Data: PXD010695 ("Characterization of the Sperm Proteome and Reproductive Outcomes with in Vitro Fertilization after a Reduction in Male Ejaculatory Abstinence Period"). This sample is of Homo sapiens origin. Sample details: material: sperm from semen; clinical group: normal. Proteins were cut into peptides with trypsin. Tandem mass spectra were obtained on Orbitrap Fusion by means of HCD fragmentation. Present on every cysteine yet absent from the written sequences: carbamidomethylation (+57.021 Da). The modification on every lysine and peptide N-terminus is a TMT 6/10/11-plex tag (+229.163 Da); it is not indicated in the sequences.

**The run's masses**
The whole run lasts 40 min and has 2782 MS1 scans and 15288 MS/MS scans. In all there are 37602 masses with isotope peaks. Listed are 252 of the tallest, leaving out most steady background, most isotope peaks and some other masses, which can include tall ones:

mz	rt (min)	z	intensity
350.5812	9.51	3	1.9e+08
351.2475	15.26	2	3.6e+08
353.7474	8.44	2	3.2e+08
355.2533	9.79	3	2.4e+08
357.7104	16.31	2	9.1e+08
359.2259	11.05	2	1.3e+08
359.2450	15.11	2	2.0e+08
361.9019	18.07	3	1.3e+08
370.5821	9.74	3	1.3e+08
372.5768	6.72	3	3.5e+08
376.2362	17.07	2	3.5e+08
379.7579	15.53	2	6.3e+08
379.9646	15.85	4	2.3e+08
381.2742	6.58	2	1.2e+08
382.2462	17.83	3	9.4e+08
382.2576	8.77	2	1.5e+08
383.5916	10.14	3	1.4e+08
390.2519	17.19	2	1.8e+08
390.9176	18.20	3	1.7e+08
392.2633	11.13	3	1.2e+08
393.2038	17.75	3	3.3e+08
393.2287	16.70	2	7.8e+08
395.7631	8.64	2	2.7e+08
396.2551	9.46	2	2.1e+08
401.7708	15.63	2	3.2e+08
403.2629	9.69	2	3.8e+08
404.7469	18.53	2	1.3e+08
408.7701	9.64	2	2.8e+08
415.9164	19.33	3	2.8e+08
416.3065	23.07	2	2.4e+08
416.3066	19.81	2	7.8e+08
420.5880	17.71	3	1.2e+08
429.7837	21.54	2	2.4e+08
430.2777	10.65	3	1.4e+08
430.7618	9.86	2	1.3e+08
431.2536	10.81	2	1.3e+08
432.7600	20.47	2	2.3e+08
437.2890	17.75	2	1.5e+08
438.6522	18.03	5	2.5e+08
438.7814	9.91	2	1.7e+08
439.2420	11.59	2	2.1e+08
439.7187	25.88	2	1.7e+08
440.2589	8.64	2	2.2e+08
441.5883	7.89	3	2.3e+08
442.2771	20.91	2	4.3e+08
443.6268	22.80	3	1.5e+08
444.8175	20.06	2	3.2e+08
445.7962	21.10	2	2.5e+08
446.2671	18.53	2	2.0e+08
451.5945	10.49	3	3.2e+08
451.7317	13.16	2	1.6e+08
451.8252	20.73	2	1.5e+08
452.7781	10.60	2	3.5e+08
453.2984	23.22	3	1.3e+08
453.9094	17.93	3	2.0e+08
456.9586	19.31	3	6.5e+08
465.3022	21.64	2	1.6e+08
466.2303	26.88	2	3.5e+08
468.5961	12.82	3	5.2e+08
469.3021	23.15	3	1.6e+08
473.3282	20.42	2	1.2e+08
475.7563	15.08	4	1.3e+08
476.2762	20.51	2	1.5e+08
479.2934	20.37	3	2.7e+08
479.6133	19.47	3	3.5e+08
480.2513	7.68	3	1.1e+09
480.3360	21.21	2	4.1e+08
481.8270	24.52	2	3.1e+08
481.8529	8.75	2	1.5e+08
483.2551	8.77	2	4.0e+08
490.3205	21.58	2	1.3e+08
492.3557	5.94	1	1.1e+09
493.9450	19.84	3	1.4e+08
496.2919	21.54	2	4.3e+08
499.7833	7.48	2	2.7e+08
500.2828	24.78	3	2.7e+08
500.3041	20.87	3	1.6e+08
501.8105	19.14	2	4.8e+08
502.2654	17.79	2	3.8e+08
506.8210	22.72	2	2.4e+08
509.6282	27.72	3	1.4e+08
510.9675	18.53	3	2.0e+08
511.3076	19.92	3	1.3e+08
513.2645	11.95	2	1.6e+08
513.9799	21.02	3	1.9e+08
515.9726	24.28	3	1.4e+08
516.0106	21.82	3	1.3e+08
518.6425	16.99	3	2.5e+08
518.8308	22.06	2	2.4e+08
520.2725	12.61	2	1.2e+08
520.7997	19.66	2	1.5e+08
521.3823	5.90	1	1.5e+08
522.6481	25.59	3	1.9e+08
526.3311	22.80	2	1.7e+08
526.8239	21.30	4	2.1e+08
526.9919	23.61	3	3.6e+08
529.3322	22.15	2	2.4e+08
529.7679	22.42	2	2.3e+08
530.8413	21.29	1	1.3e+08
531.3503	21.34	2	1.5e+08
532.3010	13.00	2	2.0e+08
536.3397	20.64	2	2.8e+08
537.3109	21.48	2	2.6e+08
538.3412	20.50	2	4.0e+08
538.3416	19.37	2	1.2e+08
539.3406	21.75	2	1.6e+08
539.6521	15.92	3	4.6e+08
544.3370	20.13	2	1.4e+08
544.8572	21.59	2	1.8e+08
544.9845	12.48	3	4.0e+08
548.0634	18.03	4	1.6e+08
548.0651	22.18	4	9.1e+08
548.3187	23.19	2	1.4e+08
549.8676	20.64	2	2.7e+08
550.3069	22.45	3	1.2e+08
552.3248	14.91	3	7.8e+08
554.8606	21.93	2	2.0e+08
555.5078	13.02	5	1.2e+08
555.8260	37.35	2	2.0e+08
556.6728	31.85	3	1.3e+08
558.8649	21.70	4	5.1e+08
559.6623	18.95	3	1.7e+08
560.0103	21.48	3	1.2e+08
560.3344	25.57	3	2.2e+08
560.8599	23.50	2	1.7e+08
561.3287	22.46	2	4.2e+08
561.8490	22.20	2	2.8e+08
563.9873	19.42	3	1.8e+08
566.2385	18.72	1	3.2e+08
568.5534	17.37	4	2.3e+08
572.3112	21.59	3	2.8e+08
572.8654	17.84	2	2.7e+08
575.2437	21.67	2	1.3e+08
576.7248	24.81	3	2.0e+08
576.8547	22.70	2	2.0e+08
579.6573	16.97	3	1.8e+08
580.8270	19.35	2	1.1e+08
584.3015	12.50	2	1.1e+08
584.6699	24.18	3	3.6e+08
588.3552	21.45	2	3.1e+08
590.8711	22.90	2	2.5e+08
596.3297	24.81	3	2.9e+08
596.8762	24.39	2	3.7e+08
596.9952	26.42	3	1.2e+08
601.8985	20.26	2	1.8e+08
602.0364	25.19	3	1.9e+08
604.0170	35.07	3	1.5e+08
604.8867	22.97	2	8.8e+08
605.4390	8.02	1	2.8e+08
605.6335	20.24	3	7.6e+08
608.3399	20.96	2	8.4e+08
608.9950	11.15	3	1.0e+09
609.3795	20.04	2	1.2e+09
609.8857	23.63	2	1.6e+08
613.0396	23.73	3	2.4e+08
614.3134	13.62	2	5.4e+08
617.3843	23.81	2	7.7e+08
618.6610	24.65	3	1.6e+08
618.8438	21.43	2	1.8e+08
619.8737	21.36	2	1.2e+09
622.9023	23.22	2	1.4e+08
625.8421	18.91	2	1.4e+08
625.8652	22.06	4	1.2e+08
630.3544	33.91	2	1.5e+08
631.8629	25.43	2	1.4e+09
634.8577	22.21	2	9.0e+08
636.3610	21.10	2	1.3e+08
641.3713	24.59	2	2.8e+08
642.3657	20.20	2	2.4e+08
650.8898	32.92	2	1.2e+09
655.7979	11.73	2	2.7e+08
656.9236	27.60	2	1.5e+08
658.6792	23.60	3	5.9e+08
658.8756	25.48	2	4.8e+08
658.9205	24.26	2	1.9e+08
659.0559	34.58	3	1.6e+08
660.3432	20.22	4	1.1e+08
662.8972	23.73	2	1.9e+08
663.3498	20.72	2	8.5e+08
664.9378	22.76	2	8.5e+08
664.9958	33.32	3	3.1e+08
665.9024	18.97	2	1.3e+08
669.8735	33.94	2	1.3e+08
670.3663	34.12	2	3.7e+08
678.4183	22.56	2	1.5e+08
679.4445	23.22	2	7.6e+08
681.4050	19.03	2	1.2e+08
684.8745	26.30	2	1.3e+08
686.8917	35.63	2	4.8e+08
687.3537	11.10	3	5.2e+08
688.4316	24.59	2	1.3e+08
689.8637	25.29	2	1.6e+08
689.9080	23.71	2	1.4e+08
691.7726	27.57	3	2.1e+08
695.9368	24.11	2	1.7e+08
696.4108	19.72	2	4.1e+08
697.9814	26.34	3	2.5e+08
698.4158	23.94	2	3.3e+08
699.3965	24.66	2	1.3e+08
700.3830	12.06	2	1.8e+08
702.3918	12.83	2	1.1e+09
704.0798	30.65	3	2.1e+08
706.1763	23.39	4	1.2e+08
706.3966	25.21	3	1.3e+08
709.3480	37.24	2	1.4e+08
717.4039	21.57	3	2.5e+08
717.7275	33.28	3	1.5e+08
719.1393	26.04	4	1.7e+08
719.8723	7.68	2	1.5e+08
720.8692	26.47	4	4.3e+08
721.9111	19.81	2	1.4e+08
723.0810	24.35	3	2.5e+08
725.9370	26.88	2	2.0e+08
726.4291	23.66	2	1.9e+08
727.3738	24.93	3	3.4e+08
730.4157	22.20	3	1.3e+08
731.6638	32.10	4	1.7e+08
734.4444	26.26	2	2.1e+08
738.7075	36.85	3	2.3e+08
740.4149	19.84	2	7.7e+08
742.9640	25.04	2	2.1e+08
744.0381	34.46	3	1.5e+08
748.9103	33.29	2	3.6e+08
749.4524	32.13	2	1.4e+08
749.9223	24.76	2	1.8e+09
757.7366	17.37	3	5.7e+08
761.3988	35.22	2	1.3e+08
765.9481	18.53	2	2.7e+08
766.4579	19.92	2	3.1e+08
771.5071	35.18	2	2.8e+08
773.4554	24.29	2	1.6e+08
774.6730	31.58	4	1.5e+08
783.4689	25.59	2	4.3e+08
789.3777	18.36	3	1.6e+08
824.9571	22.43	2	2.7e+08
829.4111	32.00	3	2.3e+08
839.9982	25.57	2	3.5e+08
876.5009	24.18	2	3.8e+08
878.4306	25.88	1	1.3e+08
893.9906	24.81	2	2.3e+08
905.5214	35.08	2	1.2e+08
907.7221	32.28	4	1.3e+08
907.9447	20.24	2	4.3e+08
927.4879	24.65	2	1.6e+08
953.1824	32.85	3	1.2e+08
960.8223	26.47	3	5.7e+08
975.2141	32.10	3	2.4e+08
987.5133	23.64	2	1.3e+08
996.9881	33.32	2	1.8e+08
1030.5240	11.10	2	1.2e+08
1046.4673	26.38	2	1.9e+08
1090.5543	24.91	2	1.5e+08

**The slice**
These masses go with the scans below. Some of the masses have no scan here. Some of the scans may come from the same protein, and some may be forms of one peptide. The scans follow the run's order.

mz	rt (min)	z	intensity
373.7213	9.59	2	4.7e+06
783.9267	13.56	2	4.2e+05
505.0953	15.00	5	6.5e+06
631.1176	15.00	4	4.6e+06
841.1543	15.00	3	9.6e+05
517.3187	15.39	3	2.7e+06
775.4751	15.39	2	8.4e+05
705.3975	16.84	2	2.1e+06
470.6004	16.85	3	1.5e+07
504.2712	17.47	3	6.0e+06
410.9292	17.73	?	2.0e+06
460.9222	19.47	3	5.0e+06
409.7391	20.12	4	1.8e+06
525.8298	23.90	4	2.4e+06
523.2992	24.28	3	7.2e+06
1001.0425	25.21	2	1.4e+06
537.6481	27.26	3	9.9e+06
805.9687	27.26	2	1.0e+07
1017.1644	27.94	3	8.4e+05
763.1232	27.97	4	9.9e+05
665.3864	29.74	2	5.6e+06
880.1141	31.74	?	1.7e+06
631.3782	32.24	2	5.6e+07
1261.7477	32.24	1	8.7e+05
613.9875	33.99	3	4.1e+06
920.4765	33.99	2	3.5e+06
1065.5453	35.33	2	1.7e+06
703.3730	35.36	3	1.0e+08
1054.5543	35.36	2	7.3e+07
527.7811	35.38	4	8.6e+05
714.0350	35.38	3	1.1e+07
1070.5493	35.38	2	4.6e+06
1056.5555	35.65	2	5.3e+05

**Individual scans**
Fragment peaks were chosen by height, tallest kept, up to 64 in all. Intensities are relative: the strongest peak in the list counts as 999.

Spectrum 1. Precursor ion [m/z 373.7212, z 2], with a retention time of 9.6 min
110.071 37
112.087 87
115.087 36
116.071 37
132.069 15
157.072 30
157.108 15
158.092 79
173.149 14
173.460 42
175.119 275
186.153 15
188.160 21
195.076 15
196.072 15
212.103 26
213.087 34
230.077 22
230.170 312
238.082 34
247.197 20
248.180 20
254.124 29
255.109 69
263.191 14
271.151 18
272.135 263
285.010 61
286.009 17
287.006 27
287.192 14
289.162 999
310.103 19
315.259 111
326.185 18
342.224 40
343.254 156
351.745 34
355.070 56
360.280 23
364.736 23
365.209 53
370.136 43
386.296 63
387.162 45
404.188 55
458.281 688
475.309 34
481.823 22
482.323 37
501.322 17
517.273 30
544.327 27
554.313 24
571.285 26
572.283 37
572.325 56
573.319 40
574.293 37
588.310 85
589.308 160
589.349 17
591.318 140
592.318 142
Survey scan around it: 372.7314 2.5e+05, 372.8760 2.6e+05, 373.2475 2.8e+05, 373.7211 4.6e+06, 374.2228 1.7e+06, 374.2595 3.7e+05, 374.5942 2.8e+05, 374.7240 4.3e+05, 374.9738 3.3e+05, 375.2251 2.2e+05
Annotation: no ion series assigned
Best hit: unknown

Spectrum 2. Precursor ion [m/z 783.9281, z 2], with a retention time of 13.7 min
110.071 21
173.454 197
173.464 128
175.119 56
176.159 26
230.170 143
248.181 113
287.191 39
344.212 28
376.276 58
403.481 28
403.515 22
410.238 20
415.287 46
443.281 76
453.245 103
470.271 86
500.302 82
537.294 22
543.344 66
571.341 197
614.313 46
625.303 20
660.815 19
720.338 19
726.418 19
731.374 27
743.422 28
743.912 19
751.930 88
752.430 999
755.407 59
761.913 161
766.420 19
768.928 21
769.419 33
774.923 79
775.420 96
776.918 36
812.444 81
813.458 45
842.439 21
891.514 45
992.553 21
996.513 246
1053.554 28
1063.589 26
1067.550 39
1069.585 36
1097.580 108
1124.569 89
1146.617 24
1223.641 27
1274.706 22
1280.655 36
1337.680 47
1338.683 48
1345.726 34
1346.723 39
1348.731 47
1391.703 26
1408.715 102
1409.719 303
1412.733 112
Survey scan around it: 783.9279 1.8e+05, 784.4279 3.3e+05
Annotation:
  175.12 y1 +R
  470.27 y4 +PPT
  755.41 y7 +PST
  842.44 y8 +S
  1067.55 y11 +APG
  1124.57 y12 +G
  1223.64 y13 +V
  1280.66 y14 +G
  287.19 b1 +G
  344.21 b2 +G
  443.28 b3 +V
  500.30 b4 +G
  571.34 b5 +A
  812.44 b8 +PGS
  1097.58 b11 +PST
  453.25 y4-NH3
  415.29 a3
  543.34 a5
  1069.59 a11
  774.92 precursor-H2O²⁺
  775.42 precursor-NH3²⁺
  230.17 whole tag
Best hit: GGVGAPGSPSTPPTR
Conf.: very high
Protein: Protein phosphatase 1H (PPM1H, Q9ULR3)

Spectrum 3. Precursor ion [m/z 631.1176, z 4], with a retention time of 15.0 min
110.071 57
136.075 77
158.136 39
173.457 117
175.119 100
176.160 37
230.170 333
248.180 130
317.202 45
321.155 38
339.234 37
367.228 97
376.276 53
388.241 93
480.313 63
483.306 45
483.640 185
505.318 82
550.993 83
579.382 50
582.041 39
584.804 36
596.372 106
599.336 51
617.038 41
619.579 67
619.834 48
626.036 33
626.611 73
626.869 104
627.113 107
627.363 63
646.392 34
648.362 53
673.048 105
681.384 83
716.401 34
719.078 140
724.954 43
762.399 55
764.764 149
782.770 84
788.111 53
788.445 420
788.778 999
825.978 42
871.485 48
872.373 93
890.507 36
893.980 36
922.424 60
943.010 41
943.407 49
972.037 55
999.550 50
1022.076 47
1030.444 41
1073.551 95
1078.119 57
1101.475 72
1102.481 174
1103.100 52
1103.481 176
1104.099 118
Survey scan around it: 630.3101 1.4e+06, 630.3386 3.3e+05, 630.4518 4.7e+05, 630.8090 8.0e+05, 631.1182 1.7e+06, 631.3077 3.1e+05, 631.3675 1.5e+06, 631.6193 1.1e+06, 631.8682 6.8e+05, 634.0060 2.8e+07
Annotation:
  376.28 y1 +K
  505.32 y2 +E
  724.95 y6²⁺
  483.64 y6³⁺
  825.98 y8²⁺ +SD
  550.99 y8³⁺
  890.51 y9²⁺ +E
  972.04 y10²⁺ +Y
  648.36 y10³⁺
  681.38 y11³⁺ +V
  1078.12 y12²⁺ +L
  719.08 y12³⁺
  367.23 b1 +H
  480.31 b2 +L
  579.38 b3 +V
  871.49 b5 +YE
  1073.55 b7 +SD
  673.05 b11³⁺
  339.23 a1
  626.61 precursor-H2O⁴⁺
  110.07 immonium H
  136.08 immonium Y
  230.17 whole tag
Best hit: HLVYESDKNKDEK
Conf.: very high
Protein: Reticulocalbin-1 (RCN1, Q15293)

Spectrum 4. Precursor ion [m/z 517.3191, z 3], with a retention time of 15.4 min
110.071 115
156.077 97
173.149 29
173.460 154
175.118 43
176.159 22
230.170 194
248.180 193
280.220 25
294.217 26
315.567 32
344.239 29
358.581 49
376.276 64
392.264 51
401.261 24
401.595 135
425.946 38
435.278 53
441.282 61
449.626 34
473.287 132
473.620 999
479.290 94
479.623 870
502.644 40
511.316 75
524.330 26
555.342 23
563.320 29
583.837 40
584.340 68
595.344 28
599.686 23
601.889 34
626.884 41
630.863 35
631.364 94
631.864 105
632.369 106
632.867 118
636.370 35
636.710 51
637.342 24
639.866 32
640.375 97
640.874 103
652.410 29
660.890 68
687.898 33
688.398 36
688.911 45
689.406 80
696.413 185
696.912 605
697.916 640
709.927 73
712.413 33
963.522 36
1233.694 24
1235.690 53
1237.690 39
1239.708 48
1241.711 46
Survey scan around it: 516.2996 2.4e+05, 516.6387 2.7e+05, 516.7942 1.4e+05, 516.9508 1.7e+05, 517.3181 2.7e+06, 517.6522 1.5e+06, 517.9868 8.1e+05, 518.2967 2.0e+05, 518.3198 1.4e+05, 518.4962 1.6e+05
Annotation:
  963.52 y6
  294.22 b1²⁺ +K
  601.89 b4²⁺ +KEE
  652.41 b5²⁺ +T
  709.93 b6²⁺ +D
  511.32 precursor-H2O³⁺
  230.17 whole tag
Best hit: KKEETDL
Conf.: high
Protein: Solute carrier organic anion transporter family member 6A1 (SLCO6A1, Q86UG4)

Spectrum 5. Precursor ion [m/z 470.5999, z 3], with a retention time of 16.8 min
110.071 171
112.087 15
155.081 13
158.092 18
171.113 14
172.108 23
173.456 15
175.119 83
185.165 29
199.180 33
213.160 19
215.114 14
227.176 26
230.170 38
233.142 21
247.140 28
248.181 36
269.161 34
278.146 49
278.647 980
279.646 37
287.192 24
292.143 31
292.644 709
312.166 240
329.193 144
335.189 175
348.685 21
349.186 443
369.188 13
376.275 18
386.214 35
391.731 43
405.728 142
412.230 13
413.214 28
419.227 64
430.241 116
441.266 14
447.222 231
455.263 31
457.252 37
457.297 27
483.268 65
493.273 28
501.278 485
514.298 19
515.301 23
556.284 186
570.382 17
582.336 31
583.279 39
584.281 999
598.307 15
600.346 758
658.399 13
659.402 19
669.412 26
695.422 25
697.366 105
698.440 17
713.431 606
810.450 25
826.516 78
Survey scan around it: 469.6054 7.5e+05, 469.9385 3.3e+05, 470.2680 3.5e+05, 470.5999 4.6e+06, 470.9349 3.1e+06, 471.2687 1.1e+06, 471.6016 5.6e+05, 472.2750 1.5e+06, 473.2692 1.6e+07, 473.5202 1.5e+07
Annotation:
  175.12 y1 +R
  329.19 y3 +PG
  430.24 y4 +T
  501.28 y5 +A
  600.35 y6 +V
  713.43 y7 +L
  826.52 y8 +L
  287.19 b1 +G
  447.22 b2 +C
  584.28 b3 +H
  292.64 b3²⁺
  697.37 b4 +L
  349.19 b4²⁺
  810.45 b5 +L
  405.73 b5²⁺
  455.26 b6²⁺ +V
  158.09 y1-NH3
  215.11 y2-NH3
  312.17 y3-NH3
  412.23 y4-H2O
  413.21 y4-NH3
  483.27 y5-H2O
  582.34 y6-H2O
  695.42 y7-H2O
  419.23 a2
  556.28 a3
  155.08 internal PG
  171.11 internal VA
  185.17 internal LV-CO
  199.18 internal LL-CO
  213.16 internal LV
  227.18 internal LL
  110.07 immonium H
  112.09 immonium R-NH3
  230.17 whole tag
Best hit: GCHLLVATPGR
Conf.: very high
Protein: ATP-dependent RNA helicase DDX3X (DDX3X, O00571) (or a close relative)

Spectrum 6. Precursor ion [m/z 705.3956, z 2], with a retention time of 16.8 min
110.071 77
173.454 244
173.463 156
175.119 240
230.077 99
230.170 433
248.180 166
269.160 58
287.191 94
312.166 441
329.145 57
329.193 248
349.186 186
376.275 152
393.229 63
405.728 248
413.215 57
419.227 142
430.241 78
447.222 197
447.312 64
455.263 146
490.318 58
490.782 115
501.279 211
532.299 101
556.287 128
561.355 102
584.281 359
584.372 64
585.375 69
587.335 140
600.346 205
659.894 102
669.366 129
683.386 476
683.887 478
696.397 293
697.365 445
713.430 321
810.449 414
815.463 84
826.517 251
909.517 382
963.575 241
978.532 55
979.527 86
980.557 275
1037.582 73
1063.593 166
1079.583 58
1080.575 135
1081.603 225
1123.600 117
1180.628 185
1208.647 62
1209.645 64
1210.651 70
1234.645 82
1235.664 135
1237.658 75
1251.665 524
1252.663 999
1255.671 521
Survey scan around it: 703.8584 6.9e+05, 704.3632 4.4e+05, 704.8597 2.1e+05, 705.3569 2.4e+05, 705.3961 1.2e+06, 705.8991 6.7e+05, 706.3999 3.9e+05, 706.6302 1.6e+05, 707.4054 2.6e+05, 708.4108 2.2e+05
Same neutral mass as scan 5, in a different charge state and at about the same time. Recurring here: scan 5's b6²⁺, y1, y3, y4, y5, y6, y7 and y8.
Annotation:
  175.12 y1 +R
  329.19 y3 +PG
  430.24 y4 +T
  501.28 y5 +A
  600.35 y6 +V
  713.43 y7 +L
  826.52 y8 +L
  963.58 y9 +H
  1123.60 y10 +C
  287.19 b1 +G
  447.22 b2 +C
  584.28 b3 +H
  697.37 b4 +L
  810.45 b5 +L
  405.73 b5²⁺
  909.52 b6 +V
  455.26 b6²⁺
  980.56 b7 +A
  490.78 b7²⁺
  1081.60 b8 +T
  312.17 y3-NH3
  413.22 y4-NH3
  1063.59 b8-H2O
  532.30 b8-H2O²⁺
  419.23 a2
  556.29 a3
  669.37 a4
  696.40 precursor-H2O²⁺
  110.07 immonium H
  230.17 whole tag
Best hit: GCHLLVATPGR
Conf.: very high
Protein: ATP-dependent RNA helicase DDX3X (DDX3X, O00571) (or a close relative)

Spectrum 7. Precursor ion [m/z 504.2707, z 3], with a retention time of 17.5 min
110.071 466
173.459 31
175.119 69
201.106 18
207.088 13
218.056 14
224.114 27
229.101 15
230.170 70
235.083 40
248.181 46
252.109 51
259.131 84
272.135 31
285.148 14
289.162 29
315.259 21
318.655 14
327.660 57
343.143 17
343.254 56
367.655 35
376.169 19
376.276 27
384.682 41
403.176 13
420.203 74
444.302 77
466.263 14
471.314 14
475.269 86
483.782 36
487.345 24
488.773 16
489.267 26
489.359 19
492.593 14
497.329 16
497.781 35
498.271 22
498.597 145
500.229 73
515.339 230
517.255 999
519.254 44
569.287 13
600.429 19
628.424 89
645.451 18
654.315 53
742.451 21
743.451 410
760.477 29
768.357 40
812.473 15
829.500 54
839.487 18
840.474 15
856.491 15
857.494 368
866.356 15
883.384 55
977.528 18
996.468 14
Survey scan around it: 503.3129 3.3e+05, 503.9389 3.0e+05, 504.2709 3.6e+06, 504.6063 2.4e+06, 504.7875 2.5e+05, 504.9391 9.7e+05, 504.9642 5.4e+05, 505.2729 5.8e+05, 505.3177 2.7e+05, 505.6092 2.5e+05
Annotation:
  175.12 y1 +R
  289.16 y2 +N
  420.20 y3 +M
  517.26 y4 +P
  259.13 y4²⁺
  654.32 y5 +H
  327.66 y5²⁺
  768.36 y6 +N
  384.68 y6²⁺
  883.38 y7 +D
  996.47 y8 +I
  343.25 b1 +L
  444.30 b2 +T
  515.34 b3 +A
  628.42 b4 +I
  743.45 b5 +D
  857.49 b6 +N
  497.78 b7²⁺ +H
  272.14 y2-NH3
  403.18 y3-NH3
  500.23 y4-NH3
  376.17 y6-NH3²⁺
  866.36 y7-NH3
  497.33 b3-H2O
  839.49 b6-H2O
  840.47 b6-NH3
  977.53 b7-NH3
  488.77 b7-H2O²⁺
  489.27 b7-NH3²⁺
  315.26 a1
  487.35 a3
  600.43 a4
  829.50 a6
  498.27 precursor-H2O³⁺
  498.60 precursor-NH3³⁺
  201.11 internal PM-CO
  224.11 internal NH-CO
  229.10 internal PM
  252.11 internal NH
  343.14 internal PMN
  110.07 immonium H
  230.17 whole tag
Best hit: LTAIDNHPMNR
Conf.: very high
Protein: Apoptosis facilitator Bcl-2-like protein 14 (BCL2L14, Q9BZR8)

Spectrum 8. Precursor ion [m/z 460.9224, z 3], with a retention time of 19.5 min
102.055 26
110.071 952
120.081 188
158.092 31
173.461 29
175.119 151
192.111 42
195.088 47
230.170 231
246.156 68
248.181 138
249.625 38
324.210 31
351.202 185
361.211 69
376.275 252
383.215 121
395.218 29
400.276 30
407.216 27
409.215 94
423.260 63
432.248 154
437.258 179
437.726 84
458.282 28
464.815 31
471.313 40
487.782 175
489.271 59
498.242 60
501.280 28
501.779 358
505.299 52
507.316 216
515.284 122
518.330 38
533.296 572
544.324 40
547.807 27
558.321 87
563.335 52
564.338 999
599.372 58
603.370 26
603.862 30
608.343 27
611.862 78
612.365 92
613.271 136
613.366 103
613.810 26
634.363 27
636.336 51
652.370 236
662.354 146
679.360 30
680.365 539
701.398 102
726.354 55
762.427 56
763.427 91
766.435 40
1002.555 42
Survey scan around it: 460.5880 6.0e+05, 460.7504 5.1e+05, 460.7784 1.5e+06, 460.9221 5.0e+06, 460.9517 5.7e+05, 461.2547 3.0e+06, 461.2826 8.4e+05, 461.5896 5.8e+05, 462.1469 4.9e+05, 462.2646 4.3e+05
Annotation:
  376.28 y1 +K
  507.32 y2 +M
  564.34 y3 +G
  701.40 y4 +H
  351.20 y4²⁺
  361.21 b1 +M
  432.25 b2 +A
  533.30 b3 +T
  680.37 b4 +F
  409.22 b5²⁺ +H
  437.73 b6²⁺ +G
  515.28 b3-H2O
  662.35 b4-H2O
  505.30 a3
  652.37 a4
  195.09 internal HG
  110.07 immonium H
  120.08 immonium F
  230.17 whole tag
Best hit: MATFHGMK
Conf.: very high
Protein: Choline kinase alpha (CHKA, P35790)

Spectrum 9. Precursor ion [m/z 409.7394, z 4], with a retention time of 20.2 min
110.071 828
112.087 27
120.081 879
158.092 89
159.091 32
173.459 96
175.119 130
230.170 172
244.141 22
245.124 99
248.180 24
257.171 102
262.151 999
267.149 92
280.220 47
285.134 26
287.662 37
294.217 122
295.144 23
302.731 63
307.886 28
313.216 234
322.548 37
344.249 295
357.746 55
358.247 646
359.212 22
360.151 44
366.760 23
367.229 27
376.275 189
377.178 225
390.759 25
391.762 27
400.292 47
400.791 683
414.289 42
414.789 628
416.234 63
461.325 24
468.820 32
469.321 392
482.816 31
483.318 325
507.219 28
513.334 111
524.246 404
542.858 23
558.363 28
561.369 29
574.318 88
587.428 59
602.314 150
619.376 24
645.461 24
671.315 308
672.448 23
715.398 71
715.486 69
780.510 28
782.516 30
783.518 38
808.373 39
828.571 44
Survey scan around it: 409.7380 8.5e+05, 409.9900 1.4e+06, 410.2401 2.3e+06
Annotation:
  175.12 y1 +R
  262.15 y2 +S
  377.18 y3 +D
  524.25 y4 +F
  671.32 y5 +F
  808.37 y6 +H
  587.43 b1 +K
  294.22 b1²⁺
  715.49 b2 +Q
  358.25 b2²⁺
  828.57 b3 +L
  414.79 b3²⁺
  483.32 b4²⁺ +H
  322.55 b4³⁺
  158.09 y1-NH3
  244.14 y2-H2O
  245.12 y2-NH3
  360.15 y3-NH3
  507.22 y4-NH3
  267.15 internal FF-CO
  285.13 internal HF
  295.14 internal FF
  110.07 immonium H
  112.09 immonium R-NH3
  120.08 immonium F
  230.17 whole tag
Best hit: KQLHFFDSR
Conf.: very high
Protein: Solute carrier organic anion transporter family member 6A1 (SLCO6A1, Q86UG4)

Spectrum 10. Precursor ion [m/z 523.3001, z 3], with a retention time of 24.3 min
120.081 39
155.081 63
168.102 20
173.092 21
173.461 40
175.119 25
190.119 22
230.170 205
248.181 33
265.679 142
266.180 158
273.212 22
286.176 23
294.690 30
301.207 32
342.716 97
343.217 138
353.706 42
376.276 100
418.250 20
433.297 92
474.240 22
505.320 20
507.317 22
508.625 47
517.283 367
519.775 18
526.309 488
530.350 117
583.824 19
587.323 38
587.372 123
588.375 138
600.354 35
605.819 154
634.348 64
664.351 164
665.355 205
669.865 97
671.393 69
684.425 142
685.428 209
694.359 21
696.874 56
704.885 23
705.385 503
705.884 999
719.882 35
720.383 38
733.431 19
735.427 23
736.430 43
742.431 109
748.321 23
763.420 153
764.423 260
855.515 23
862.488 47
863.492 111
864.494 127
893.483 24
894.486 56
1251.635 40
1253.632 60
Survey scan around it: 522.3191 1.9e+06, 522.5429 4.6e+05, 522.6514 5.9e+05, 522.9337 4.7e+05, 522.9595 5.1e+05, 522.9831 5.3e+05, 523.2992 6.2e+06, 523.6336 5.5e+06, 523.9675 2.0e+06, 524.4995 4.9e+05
Annotation: no ion series assigned
Best hit: not identified

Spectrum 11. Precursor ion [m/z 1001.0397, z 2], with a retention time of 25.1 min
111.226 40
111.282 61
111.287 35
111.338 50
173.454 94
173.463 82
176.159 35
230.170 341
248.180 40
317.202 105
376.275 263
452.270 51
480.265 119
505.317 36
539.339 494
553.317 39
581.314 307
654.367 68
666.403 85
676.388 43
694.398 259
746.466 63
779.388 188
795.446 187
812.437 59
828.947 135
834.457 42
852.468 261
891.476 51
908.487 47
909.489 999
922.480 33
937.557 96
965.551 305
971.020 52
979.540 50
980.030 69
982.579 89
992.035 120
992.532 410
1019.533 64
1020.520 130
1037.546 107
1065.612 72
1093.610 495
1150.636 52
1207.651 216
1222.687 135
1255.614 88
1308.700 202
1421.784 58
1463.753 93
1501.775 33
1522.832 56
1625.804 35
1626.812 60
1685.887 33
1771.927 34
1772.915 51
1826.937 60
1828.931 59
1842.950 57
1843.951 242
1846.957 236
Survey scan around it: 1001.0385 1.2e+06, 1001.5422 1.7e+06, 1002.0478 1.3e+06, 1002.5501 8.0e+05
Annotation:
  376.28 y1 +K
  505.32 y2 +E
  746.47 y4 +LQ
  1222.69 y8
  828.95 y11²⁺ +RYD
  779.39 b4
  1255.61 b8
  1625.80 b11 +LQE
  317.20 a1
  992.04 precursor-H2O²⁺
  992.53 precursor-NH3²⁺
  230.17 whole tag
  1626.81 b11 isotope
Best hit: DRYDSFIELQEK
Conf.: high
Protein: Phenylalanine--tRNA ligase beta subunit (FARSB, Q9NSD9)

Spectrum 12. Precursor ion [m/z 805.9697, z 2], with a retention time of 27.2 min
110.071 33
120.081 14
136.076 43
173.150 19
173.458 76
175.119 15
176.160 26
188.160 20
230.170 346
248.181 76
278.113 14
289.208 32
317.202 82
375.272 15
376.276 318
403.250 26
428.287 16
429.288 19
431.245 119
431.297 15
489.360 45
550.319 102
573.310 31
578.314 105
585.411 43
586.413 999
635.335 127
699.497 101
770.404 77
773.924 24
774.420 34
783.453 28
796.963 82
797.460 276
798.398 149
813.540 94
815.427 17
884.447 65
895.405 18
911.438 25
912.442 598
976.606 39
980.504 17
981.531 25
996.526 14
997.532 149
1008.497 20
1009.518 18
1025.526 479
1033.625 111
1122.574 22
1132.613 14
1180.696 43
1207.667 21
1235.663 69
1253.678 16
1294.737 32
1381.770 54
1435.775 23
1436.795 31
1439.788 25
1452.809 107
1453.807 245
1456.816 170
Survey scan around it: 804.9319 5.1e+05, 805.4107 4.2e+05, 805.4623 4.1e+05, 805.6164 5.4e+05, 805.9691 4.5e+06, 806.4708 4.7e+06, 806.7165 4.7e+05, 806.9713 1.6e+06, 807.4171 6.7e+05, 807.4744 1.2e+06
Annotation:
  376.28 y1 +K
  489.36 y2 +L
  586.41 y3 +P
  699.50 y4 +I
  813.54 y5 +N
  976.61 y6 +Y
  1033.63 y7 +G
  1180.70 y8 +F
  1294.74 y9 +N
  317.20 b1 +S
  431.25 b2 +N
  578.31 b3 +F
  635.34 b4 +G
  798.40 b5 +Y
  912.44 b6 +N
  1025.53 b7 +I
  1122.57 b8 +P
  1235.66 b9 +L
  1008.50 b7-NH3
  289.21 a1
  403.25 a2
  550.32 a3
  770.40 a5
  884.45 a6
  997.53 a7
  1207.67 a9
  796.96 precursor-H2O²⁺
  797.46 precursor-NH3²⁺
  278.11 internal YN
  120.08 immonium F
  136.08 immonium Y
  230.17 whole tag
Best hit: SNFGYNIPLK
Conf.: very high
Protein: Proteasome subunit alpha type-3 (PSMA3, P25788)

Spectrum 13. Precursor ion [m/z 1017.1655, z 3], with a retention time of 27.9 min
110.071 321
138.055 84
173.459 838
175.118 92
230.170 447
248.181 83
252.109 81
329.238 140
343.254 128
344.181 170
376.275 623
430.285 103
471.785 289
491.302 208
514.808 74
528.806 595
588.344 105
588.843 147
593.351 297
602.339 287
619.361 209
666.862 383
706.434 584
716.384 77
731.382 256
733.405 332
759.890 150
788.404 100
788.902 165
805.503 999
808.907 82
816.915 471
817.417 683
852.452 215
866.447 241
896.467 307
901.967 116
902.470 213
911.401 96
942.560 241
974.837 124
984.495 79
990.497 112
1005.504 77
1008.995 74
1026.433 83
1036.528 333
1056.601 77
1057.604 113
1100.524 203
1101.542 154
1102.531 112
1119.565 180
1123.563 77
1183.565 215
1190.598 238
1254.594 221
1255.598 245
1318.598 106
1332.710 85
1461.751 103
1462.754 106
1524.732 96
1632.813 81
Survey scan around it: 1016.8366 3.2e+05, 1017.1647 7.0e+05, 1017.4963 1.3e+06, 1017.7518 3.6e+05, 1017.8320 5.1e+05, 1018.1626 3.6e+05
Annotation:
  376.28 y1 +K
  491.30 y2 +D
  619.36 y3 +Q
  733.41 y4 +N
  896.47 y5 +Y
  1100.52 y7 +GM(ox)
  1318.60 y9 +AM(ox)
  329.24 b1 +V
  430.29 b2 +T
  593.35 b3 +Y
  706.43 b4 +L
  805.50 b5 +V
  942.56 b6 +H
  471.79 b6²⁺
  1056.60 b7 +N
  528.81 b7²⁺
  602.34 b8²⁺ +F
  1332.71 b9 +E
  666.86 b9²⁺
  1461.75 b10 +E
  731.38 b10²⁺
  759.89 b11²⁺ +G
  788.40 b12²⁺ +G
  1632.81 b13 +G
  816.92 b13²⁺
  866.45 b14²⁺ +V
  901.97 b15²⁺ +A
  716.38 y4-NH3
  1036.53 y7-CH4SO
  1183.57 y8-CH4SO
  1254.59 y9-CH4SO
  1524.73 y13-CH4SO
  252.11 internal HN
  110.07 immonium H
  230.17 whole tag
  788.90 b12²⁺ isotope
  817.42 b13²⁺ isotope
  902.47 b15²⁺ isotope
  1255.60 y9-CH4SO isotope
  1462.75 b10 isotope
Best hit: VTYLVHNFEEGGGVAM(ox)GM(ox)YNQDK
Conf.: very high
Protein: Isocitrate dehydrogenase [NADP] cytoplasmic (IDH1, O75874)

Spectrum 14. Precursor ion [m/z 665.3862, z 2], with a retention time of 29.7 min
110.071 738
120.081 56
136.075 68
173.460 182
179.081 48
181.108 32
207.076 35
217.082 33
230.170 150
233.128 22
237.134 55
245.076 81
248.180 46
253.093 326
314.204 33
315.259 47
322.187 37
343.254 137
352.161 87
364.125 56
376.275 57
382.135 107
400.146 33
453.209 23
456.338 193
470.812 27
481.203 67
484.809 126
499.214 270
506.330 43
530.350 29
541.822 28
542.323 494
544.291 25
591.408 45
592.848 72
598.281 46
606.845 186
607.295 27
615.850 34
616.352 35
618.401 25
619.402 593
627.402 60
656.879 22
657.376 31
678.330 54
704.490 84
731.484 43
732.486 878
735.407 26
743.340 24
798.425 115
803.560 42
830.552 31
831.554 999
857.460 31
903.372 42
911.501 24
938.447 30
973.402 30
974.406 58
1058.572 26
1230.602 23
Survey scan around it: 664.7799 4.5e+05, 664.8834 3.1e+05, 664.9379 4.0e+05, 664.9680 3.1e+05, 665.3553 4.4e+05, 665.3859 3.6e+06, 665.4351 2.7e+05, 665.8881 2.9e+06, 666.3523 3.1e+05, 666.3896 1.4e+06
Annotation:
  499.21 y4
  598.28 y5 +V
  343.25 b1 +I
  456.34 b2 +I
  619.40 b3 +Y
  732.49 b4 +I
  831.55 b5 +V
  484.81 b6²⁺ +H
  542.32 b7²⁺ +D
  606.85 b8²⁺ +E
  481.20 y4-H2O
  315.26 a1
  591.41 a3
  704.49 a4
  803.56 a5
  217.08 internal DE-CO
  237.13 internal VH
  245.08 internal DE
  253.09 internal HD
  352.16 internal VHD
  364.13 internal HDE-H2O
  382.14 internal HDE
  110.07 immonium H
  136.08 immonium Y
  230.17 whole tag
Best hit: IIYIVHDEV
Conf.: very high
Protein: Proteasome subunit alpha type-3 (PSMA3, P25788)

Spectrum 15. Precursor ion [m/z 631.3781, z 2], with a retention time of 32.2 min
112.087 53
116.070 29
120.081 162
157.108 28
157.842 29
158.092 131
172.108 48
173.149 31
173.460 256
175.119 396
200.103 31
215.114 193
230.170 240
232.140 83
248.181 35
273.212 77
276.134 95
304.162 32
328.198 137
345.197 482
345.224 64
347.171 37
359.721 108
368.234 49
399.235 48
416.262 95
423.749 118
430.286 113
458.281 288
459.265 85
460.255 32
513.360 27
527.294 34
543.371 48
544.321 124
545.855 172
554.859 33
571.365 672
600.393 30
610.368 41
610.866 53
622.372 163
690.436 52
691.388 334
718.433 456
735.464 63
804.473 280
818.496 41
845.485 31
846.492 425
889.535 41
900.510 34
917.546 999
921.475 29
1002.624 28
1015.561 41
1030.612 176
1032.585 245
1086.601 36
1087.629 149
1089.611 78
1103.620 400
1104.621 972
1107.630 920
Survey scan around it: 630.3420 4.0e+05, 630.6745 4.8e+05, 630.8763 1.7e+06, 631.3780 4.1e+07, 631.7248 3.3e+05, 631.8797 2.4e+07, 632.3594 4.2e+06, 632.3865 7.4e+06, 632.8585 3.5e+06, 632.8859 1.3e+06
Annotation:
  175.12 y1 +R
  232.14 y2 +G
  345.22 y3 +L
  416.26 y4 +A
  544.32 y5 +Q
  691.39 y6 +F
  804.47 y7 +L
  345.20 b1 +D
  458.28 b2 +L
  571.37 b3 +L
  718.43 b4 +F
  846.49 b5 +Q
  1030.61 b7 +AL
  1087.63 b8 +G
  157.11 y1-H2O
  158.09 y1-NH3
  215.11 y2-NH3
  328.20 y3-NH3
  399.24 y4-NH3
  527.29 y5-NH3
  900.51 b6-NH3
  430.29 a2
  543.37 a3
  690.44 a4
  818.50 a5
  1002.62 a7
  622.37 precursor-H2O²⁺
  172.11 internal QA-CO
  200.10 internal QA
  276.13 internal FQ
  347.17 internal FQA
  460.26 internal LFQA
  112.09 immonium R-NH3
  120.08 immonium F
  230.17 whole tag
Best hit: DLLFQALGR
Conf.: very high
Protein: Phenylalanine--tRNA ligase beta subunit (FARSB, Q9NSD9)

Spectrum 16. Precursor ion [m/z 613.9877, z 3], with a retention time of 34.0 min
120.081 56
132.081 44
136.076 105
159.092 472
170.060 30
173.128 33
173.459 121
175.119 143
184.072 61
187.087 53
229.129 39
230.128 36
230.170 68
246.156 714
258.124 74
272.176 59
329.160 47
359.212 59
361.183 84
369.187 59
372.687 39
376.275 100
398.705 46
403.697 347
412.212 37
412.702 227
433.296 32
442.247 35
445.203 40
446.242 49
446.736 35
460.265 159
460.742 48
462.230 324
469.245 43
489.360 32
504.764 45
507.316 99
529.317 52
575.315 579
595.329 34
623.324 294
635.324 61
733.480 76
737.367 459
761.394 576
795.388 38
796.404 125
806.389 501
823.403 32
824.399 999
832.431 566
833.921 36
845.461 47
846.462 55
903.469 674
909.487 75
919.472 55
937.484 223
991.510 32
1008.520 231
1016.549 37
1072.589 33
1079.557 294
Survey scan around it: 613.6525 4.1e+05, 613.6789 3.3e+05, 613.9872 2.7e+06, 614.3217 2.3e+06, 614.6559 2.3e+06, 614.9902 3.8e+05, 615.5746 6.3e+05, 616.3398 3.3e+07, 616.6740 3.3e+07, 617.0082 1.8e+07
Annotation:
  175.12 y1 +R
  246.16 y2 +A
  361.18 y3 +D
  462.23 y4 +T
  575.32 y5 +L
  761.39 y6 +W
  832.43 y7 +A
  903.47 y8 +A
  1016.55 y9 +L
  359.21 b1 +E
  460.27 b2 +T
  623.32 b3 +Y
  737.37 b4 +N
  824.40 b5 +S
  937.48 b6 +L
  1008.52 b7 +A
  1079.56 b8 +A
  229.13 y2-NH3
  445.20 y4-NH3
  372.69 y6-NH3²⁺
  442.25 b2-H2O
  806.39 b5-H2O
  919.47 b6-H2O
  595.33 a3
  796.40 a5
  909.49 a6
  230.13 internal AW-CO
  258.12 internal AW
  329.16 internal AAW
  136.08 immonium Y
  159.09 immonium W
  230.17 whole tag
Best hit: ETYNSLAAWLTDAR
Conf.: very high
Protein: Ras-related protein Rab-4B (RAB4B, P61018)

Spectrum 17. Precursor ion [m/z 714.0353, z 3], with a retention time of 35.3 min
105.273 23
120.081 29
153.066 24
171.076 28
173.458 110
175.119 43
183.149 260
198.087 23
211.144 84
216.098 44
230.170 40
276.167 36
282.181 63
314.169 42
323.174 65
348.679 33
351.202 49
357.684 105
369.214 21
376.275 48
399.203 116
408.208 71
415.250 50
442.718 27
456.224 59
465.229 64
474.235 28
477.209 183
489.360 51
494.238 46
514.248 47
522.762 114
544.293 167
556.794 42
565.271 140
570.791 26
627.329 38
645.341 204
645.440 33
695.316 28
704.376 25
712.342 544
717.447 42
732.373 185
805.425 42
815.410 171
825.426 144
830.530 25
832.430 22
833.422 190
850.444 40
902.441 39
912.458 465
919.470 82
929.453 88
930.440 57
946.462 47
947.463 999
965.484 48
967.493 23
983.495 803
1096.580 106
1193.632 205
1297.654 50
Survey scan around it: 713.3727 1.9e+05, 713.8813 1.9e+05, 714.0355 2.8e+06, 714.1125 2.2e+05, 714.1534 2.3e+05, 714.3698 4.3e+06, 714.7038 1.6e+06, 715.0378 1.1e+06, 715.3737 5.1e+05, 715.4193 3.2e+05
Annotation:
  175.12 y1 +R
  276.17 y2 +T
  494.24 y3 +W(diox)
  565.27 y4 +A
  712.34 y5 +F
  825.43 y6 +I
  912.46 y7 +S
  983.50 y8 +A
  1096.58 y9 +I
  1193.63 y10 +P
  415.25 b2 +GQ
  544.29 b3 +E
  645.34 b4 +T
  732.37 b5 +S
  833.42 b6 +T
  947.46 b7 +N
  477.21 y3-NH3
  695.32 y5-NH3
  965.48 y8-H2O
  627.33 b4-H2O
  815.41 b6-H2O
  929.45 b7-H2O
  930.44 b7-NH3
  1297.65 b11-H2O
  704.38 a5
  805.43 a6
  919.47 a7
  183.15 internal PI-CO
  198.09 internal TN-H2O
  211.14 internal PI
  216.10 internal TN
  282.18 internal PIA
  369.21 internal PIAS
  120.08 immonium F
  230.17 whole tag
Best hit: GQETSTNPIASIFAW(diox)TR
Conf.: high
Protein: Isocitrate dehydrogenase [NADP] cytoplasmic (IDH1, O75874)

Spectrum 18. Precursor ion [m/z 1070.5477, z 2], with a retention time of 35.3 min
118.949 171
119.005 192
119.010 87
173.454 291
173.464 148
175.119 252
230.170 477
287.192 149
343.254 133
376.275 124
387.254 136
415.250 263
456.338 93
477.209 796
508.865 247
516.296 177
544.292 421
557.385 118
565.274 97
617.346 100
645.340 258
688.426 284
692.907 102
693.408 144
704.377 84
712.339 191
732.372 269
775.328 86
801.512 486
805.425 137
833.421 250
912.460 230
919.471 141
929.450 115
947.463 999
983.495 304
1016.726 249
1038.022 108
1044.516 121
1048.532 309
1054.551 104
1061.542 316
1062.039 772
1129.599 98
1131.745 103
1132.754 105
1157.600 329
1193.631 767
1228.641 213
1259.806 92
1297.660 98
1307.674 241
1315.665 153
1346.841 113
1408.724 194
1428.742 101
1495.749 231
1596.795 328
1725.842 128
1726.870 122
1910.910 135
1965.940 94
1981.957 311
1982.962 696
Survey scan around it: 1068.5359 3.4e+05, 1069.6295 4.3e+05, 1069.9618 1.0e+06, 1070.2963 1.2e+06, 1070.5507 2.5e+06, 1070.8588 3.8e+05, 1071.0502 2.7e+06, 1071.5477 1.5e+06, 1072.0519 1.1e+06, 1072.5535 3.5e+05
Same neutral mass as scan 17, at another charge and at about the same time. Recurring here: that scan's b6, b7, y1, y4, y5, y7, y8 and y10.
Annotation:
  175.12 y1 +R
  565.27 y4 +AW(diox)T
  712.34 y5 +F
  912.46 y7 +SI
  983.50 y8 +A
  1193.63 y10 +PI
  1307.67 y11 +N
  1408.72 y12 +T
  1495.75 y13 +S
  1596.80 y14 +T
  1725.84 y15 +E
  287.19 b1 +G
  415.25 b2 +Q
  544.29 b3 +E
  645.34 b4 +T
  732.37 b5 +S
  833.42 b6 +T
  947.46 b7 +N
  1044.52 b8 +P
  1157.60 b9 +I
  1228.64 b10 +A
  1315.67 b11 +S
  1428.74 b12 +I
  477.21 y3-NH3
  929.45 b7-H2O
  1297.66 b11-H2O
  387.25 a2
  516.30 a3
  617.35 a4
  704.38 a5
  805.43 a6
  919.47 a7
  1129.60 a9
  1061.54 precursor-H2O²⁺
  1062.04 precursor-NH3²⁺
  230.17 whole tag
Best hit: GQETSTNPIASIFAW(diox)TR
Conf.: high
Protein: Isocitrate dehydrogenase [NADP] cytoplasmic (IDH1, O75874)

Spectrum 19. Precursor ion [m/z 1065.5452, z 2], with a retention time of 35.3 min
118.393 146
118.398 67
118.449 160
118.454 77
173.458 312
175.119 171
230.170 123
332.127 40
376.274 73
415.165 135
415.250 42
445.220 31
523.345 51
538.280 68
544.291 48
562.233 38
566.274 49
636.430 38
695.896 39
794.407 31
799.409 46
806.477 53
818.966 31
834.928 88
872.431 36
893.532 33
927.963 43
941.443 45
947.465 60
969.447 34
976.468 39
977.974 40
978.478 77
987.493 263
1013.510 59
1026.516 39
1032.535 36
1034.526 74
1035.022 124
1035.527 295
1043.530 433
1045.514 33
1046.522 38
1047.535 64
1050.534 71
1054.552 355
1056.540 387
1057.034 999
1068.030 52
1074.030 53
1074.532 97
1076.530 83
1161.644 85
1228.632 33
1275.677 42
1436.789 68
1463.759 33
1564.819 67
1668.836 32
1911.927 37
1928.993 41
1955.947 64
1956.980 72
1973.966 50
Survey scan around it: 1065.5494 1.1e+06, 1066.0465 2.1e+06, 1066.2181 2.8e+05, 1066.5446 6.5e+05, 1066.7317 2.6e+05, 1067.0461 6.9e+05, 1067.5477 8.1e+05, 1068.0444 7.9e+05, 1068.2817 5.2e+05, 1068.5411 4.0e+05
Annotation:
  175.12 y1 +R
  1161.64 y10
  1275.68 y11 +N
  1463.76 y13 +ST
  1564.82 y14 +T
  415.25 b2 +GQ
  566.27 b3 +E(na)
  969.45 b7
  1668.84 b14
  1955.95 b16 +WT
  445.22 y3-NH3
  538.28 a3
  941.44 a7
  1056.54 precursor-H2O²⁺
  1057.03 precursor-NH3²⁺
  230.17 whole tag
Best hit: GQETSTNPIASIFAWTR and a sodium ion in place of a proton (+21.982 Da), position not fixed by the fragments
Conf.: low
Protein: Isocitrate dehydrogenase [NADP] cytoplasmic (IDH1, O75874), if the peptide is right

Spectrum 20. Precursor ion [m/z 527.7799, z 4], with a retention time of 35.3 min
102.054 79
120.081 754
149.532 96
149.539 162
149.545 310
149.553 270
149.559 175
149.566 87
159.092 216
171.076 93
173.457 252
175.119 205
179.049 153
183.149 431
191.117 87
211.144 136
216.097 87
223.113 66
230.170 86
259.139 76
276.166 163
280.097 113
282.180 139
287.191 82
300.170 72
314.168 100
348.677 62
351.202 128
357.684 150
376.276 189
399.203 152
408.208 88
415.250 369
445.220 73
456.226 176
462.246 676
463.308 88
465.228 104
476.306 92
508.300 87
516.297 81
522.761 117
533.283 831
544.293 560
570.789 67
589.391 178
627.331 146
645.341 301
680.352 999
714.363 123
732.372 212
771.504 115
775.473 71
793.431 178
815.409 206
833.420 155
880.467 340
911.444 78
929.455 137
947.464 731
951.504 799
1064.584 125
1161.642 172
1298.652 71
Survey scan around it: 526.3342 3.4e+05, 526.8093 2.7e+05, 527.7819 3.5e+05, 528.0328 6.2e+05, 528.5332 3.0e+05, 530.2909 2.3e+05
Compared with scan 18, the neutral mass is about 31.99 Da lighter. The peaks in common include scan 18's b1, b2, b3, b4, b5, b6, b7 and y1. Shifted by that mass: scan 18's y4 to 533.28, y5 to 680.35, y7 to 880.47, y8 to 951.50, y10 to 1161.64.
Annotation:
  175.12 y1 +R
  276.17 y2 +T
  462.25 y3 +W
  533.28 y4 +A
  680.35 y5 +F
  793.43 y6 +I
  880.47 y7 +S
  951.50 y8 +A
  1064.58 y9 +I
  1161.64 y10 +P
  287.19 b1 +G
  415.25 b2 +Q
  544.29 b3 +E
  645.34 b4 +T
  732.37 b5 +S
  833.42 b6 +T
  947.46 b7 +N
  259.14 y2-NH3
  445.22 y3-NH3
  223.11 y3-NH3²⁺
  627.33 b4-H2O
  714.36 b5-H2O
  815.41 b6-H2O
  929.46 b7-H2O
  1298.65 b11-NH3
  516.30 a3
  183.15 internal PI-CO
  211.14 internal PI
  216.10 internal TN
  282.18 internal PIA
  102.05 immonium E
  120.08 immonium F
  159.09 immonium W
  230.17 whole tag
Best hit: GQETSTNPIASIFAWTR
Conf.: very high
Protein: Isocitrate dehydrogenase [NADP] cytoplasmic (IDH1, O75874)

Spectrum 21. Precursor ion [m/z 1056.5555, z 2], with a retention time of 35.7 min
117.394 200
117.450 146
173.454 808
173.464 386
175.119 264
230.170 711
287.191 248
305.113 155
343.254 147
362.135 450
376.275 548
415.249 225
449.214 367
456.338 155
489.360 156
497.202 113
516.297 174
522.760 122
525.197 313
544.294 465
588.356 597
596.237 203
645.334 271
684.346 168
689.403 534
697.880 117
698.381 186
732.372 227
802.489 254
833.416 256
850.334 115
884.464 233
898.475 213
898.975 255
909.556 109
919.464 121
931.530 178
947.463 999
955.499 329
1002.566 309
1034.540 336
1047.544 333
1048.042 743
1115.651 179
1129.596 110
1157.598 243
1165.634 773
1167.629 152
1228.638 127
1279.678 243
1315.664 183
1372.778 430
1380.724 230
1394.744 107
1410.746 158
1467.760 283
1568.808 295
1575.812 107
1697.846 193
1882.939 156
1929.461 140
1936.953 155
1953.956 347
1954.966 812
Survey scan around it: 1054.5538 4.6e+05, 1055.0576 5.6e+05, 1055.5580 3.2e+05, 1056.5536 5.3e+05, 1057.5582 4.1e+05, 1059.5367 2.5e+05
Against scan 20, the neutral mass is about 4.01 Da heavier. Recurring here: that scan's b1, b2, b3, b4, b5, b6, b7 and y1. Moved by the same mass: scan 20's y5 to 684.35, y7 to 884.46, y8 to 955.50, y10 to 1165.63.
Annotation:
  175.12 y1 +R
  684.35 y5
  884.46 y7 +SI
  955.50 y8 +A
  1165.63 y10 +PI
  1279.68 y11 +N
  1380.72 y12 +T
  1467.76 y13 +S
  1568.81 y14 +T
  1697.85 y15 +E
  287.19 b1 +G
  415.25 b2 +Q
  544.29 b3 +E
  645.33 b4 +T
  732.37 b5 +S
  833.42 b6 +T
  947.46 b7 +N
  1157.60 b9 +PI
  1228.64 b10 +A
  1315.66 b11 +S
  1575.81 b13 +IF
  449.21 y3-NH3
  1410.75 b12-H2O
  516.30 a3
  919.46 a7
  1047.54 precursor-H2O²⁺
  1048.04 precursor-NH3²⁺
  230.17 whole tag
Best hit: GQETSTNPIASIFAW(kyn)TR
Conf.: high
Protein: Isocitrate dehydrogenase [NADP] cytoplasmic (IDH1, O75874)

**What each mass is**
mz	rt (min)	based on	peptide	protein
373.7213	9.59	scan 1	unknown	-
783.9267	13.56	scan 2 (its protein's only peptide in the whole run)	GGVGAPGSPSTPPTR	PPM1H (rests on one peptide)
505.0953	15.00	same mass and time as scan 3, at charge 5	HLVYESDKNKDEK	RCN1
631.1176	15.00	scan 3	HLVYESDKNKDEK	RCN1
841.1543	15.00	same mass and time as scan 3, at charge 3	HLVYESDKNKDEK	RCN1
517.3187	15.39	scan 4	KKEETDL	SLCO6A1
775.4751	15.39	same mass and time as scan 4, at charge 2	KKEETDL	SLCO6A1
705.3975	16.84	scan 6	GCHLLVATPGR	DDX3X (or a close relative)
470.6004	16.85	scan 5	GCHLLVATPGR	DDX3X (or a close relative)
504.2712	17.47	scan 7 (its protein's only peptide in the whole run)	LTAIDNHPMNR	BCL2L14 (rests on one peptide)
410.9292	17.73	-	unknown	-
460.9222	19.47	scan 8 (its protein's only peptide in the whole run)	MATFHGMK	CHKA (rests on one peptide)
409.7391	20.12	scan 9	KQLHFFDSR	SLCO6A1
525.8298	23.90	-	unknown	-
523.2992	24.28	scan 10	unknown	-
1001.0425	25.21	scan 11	DRYDSFIELQEK	FARSB
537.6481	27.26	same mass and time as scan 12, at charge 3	SNFGYNIPLK	PSMA3
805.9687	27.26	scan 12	SNFGYNIPLK	PSMA3
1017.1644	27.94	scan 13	VTYLVHNFEEGGGVAM(ox)GM(ox)YNQDK	IDH1
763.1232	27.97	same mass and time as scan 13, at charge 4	VTYLVHNFEEGGGVAM(ox)GM(ox)YNQDK	IDH1
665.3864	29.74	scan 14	IIYIVHDEV	PSMA3
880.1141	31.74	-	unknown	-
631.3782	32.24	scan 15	DLLFQALGR	FARSB
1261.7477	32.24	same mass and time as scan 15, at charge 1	DLLFQALGR	FARSB
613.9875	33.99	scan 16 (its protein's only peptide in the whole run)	ETYNSLAAWLTDAR	RAB4B (rests on one peptide)
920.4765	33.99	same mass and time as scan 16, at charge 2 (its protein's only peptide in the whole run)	ETYNSLAAWLTDAR	RAB4B (rests on one peptide)
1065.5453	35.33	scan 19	GQETSTNPIASIFAWTR with a sodium ion in place of a proton (+21.982 Da); the site is not settled (only a guess)	IDH1, if the peptide is right
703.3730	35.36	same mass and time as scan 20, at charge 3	GQETSTNPIASIFAWTR	IDH1
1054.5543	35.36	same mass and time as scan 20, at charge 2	GQETSTNPIASIFAWTR	IDH1
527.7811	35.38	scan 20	GQETSTNPIASIFAWTR	IDH1
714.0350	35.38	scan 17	GQETSTNPIASIFAW(diox)TR	IDH1
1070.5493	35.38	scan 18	GQETSTNPIASIFAW(diox)TR	IDH1
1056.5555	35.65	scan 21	GQETSTNPIASIFAW(kyn)TR	IDH1

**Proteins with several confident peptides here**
- Scans 4 and 9: 2 peptides of Solute carrier organic anion transporter family member 6A1 (SLCO6A1, Q86UG4). These scans cover residues 351-359 and 713-719 of its 719 residues.
- Scans 11 and 15: 2 peptides of Phenylalanine--tRNA ligase beta subunit (FARSB, Q9NSD9). These scans cover residues 9-17 and 134-145 of its 589 residues.
- Scans 12 and 14: 2 peptides of Proteasome subunit alpha type-3 (PSMA3, P25788). These scans cover residues 101-110 and 197-205 of its 255 residues.
- Scans 13, 17, 18, 20 and 21: 2 peptides of Isocitrate dehydrogenase [NADP] cytoplasmic (IDH1, O75874). These scans cover residues 165-187 and 322-338 of its 414 residues. Scan 19 may belong here too.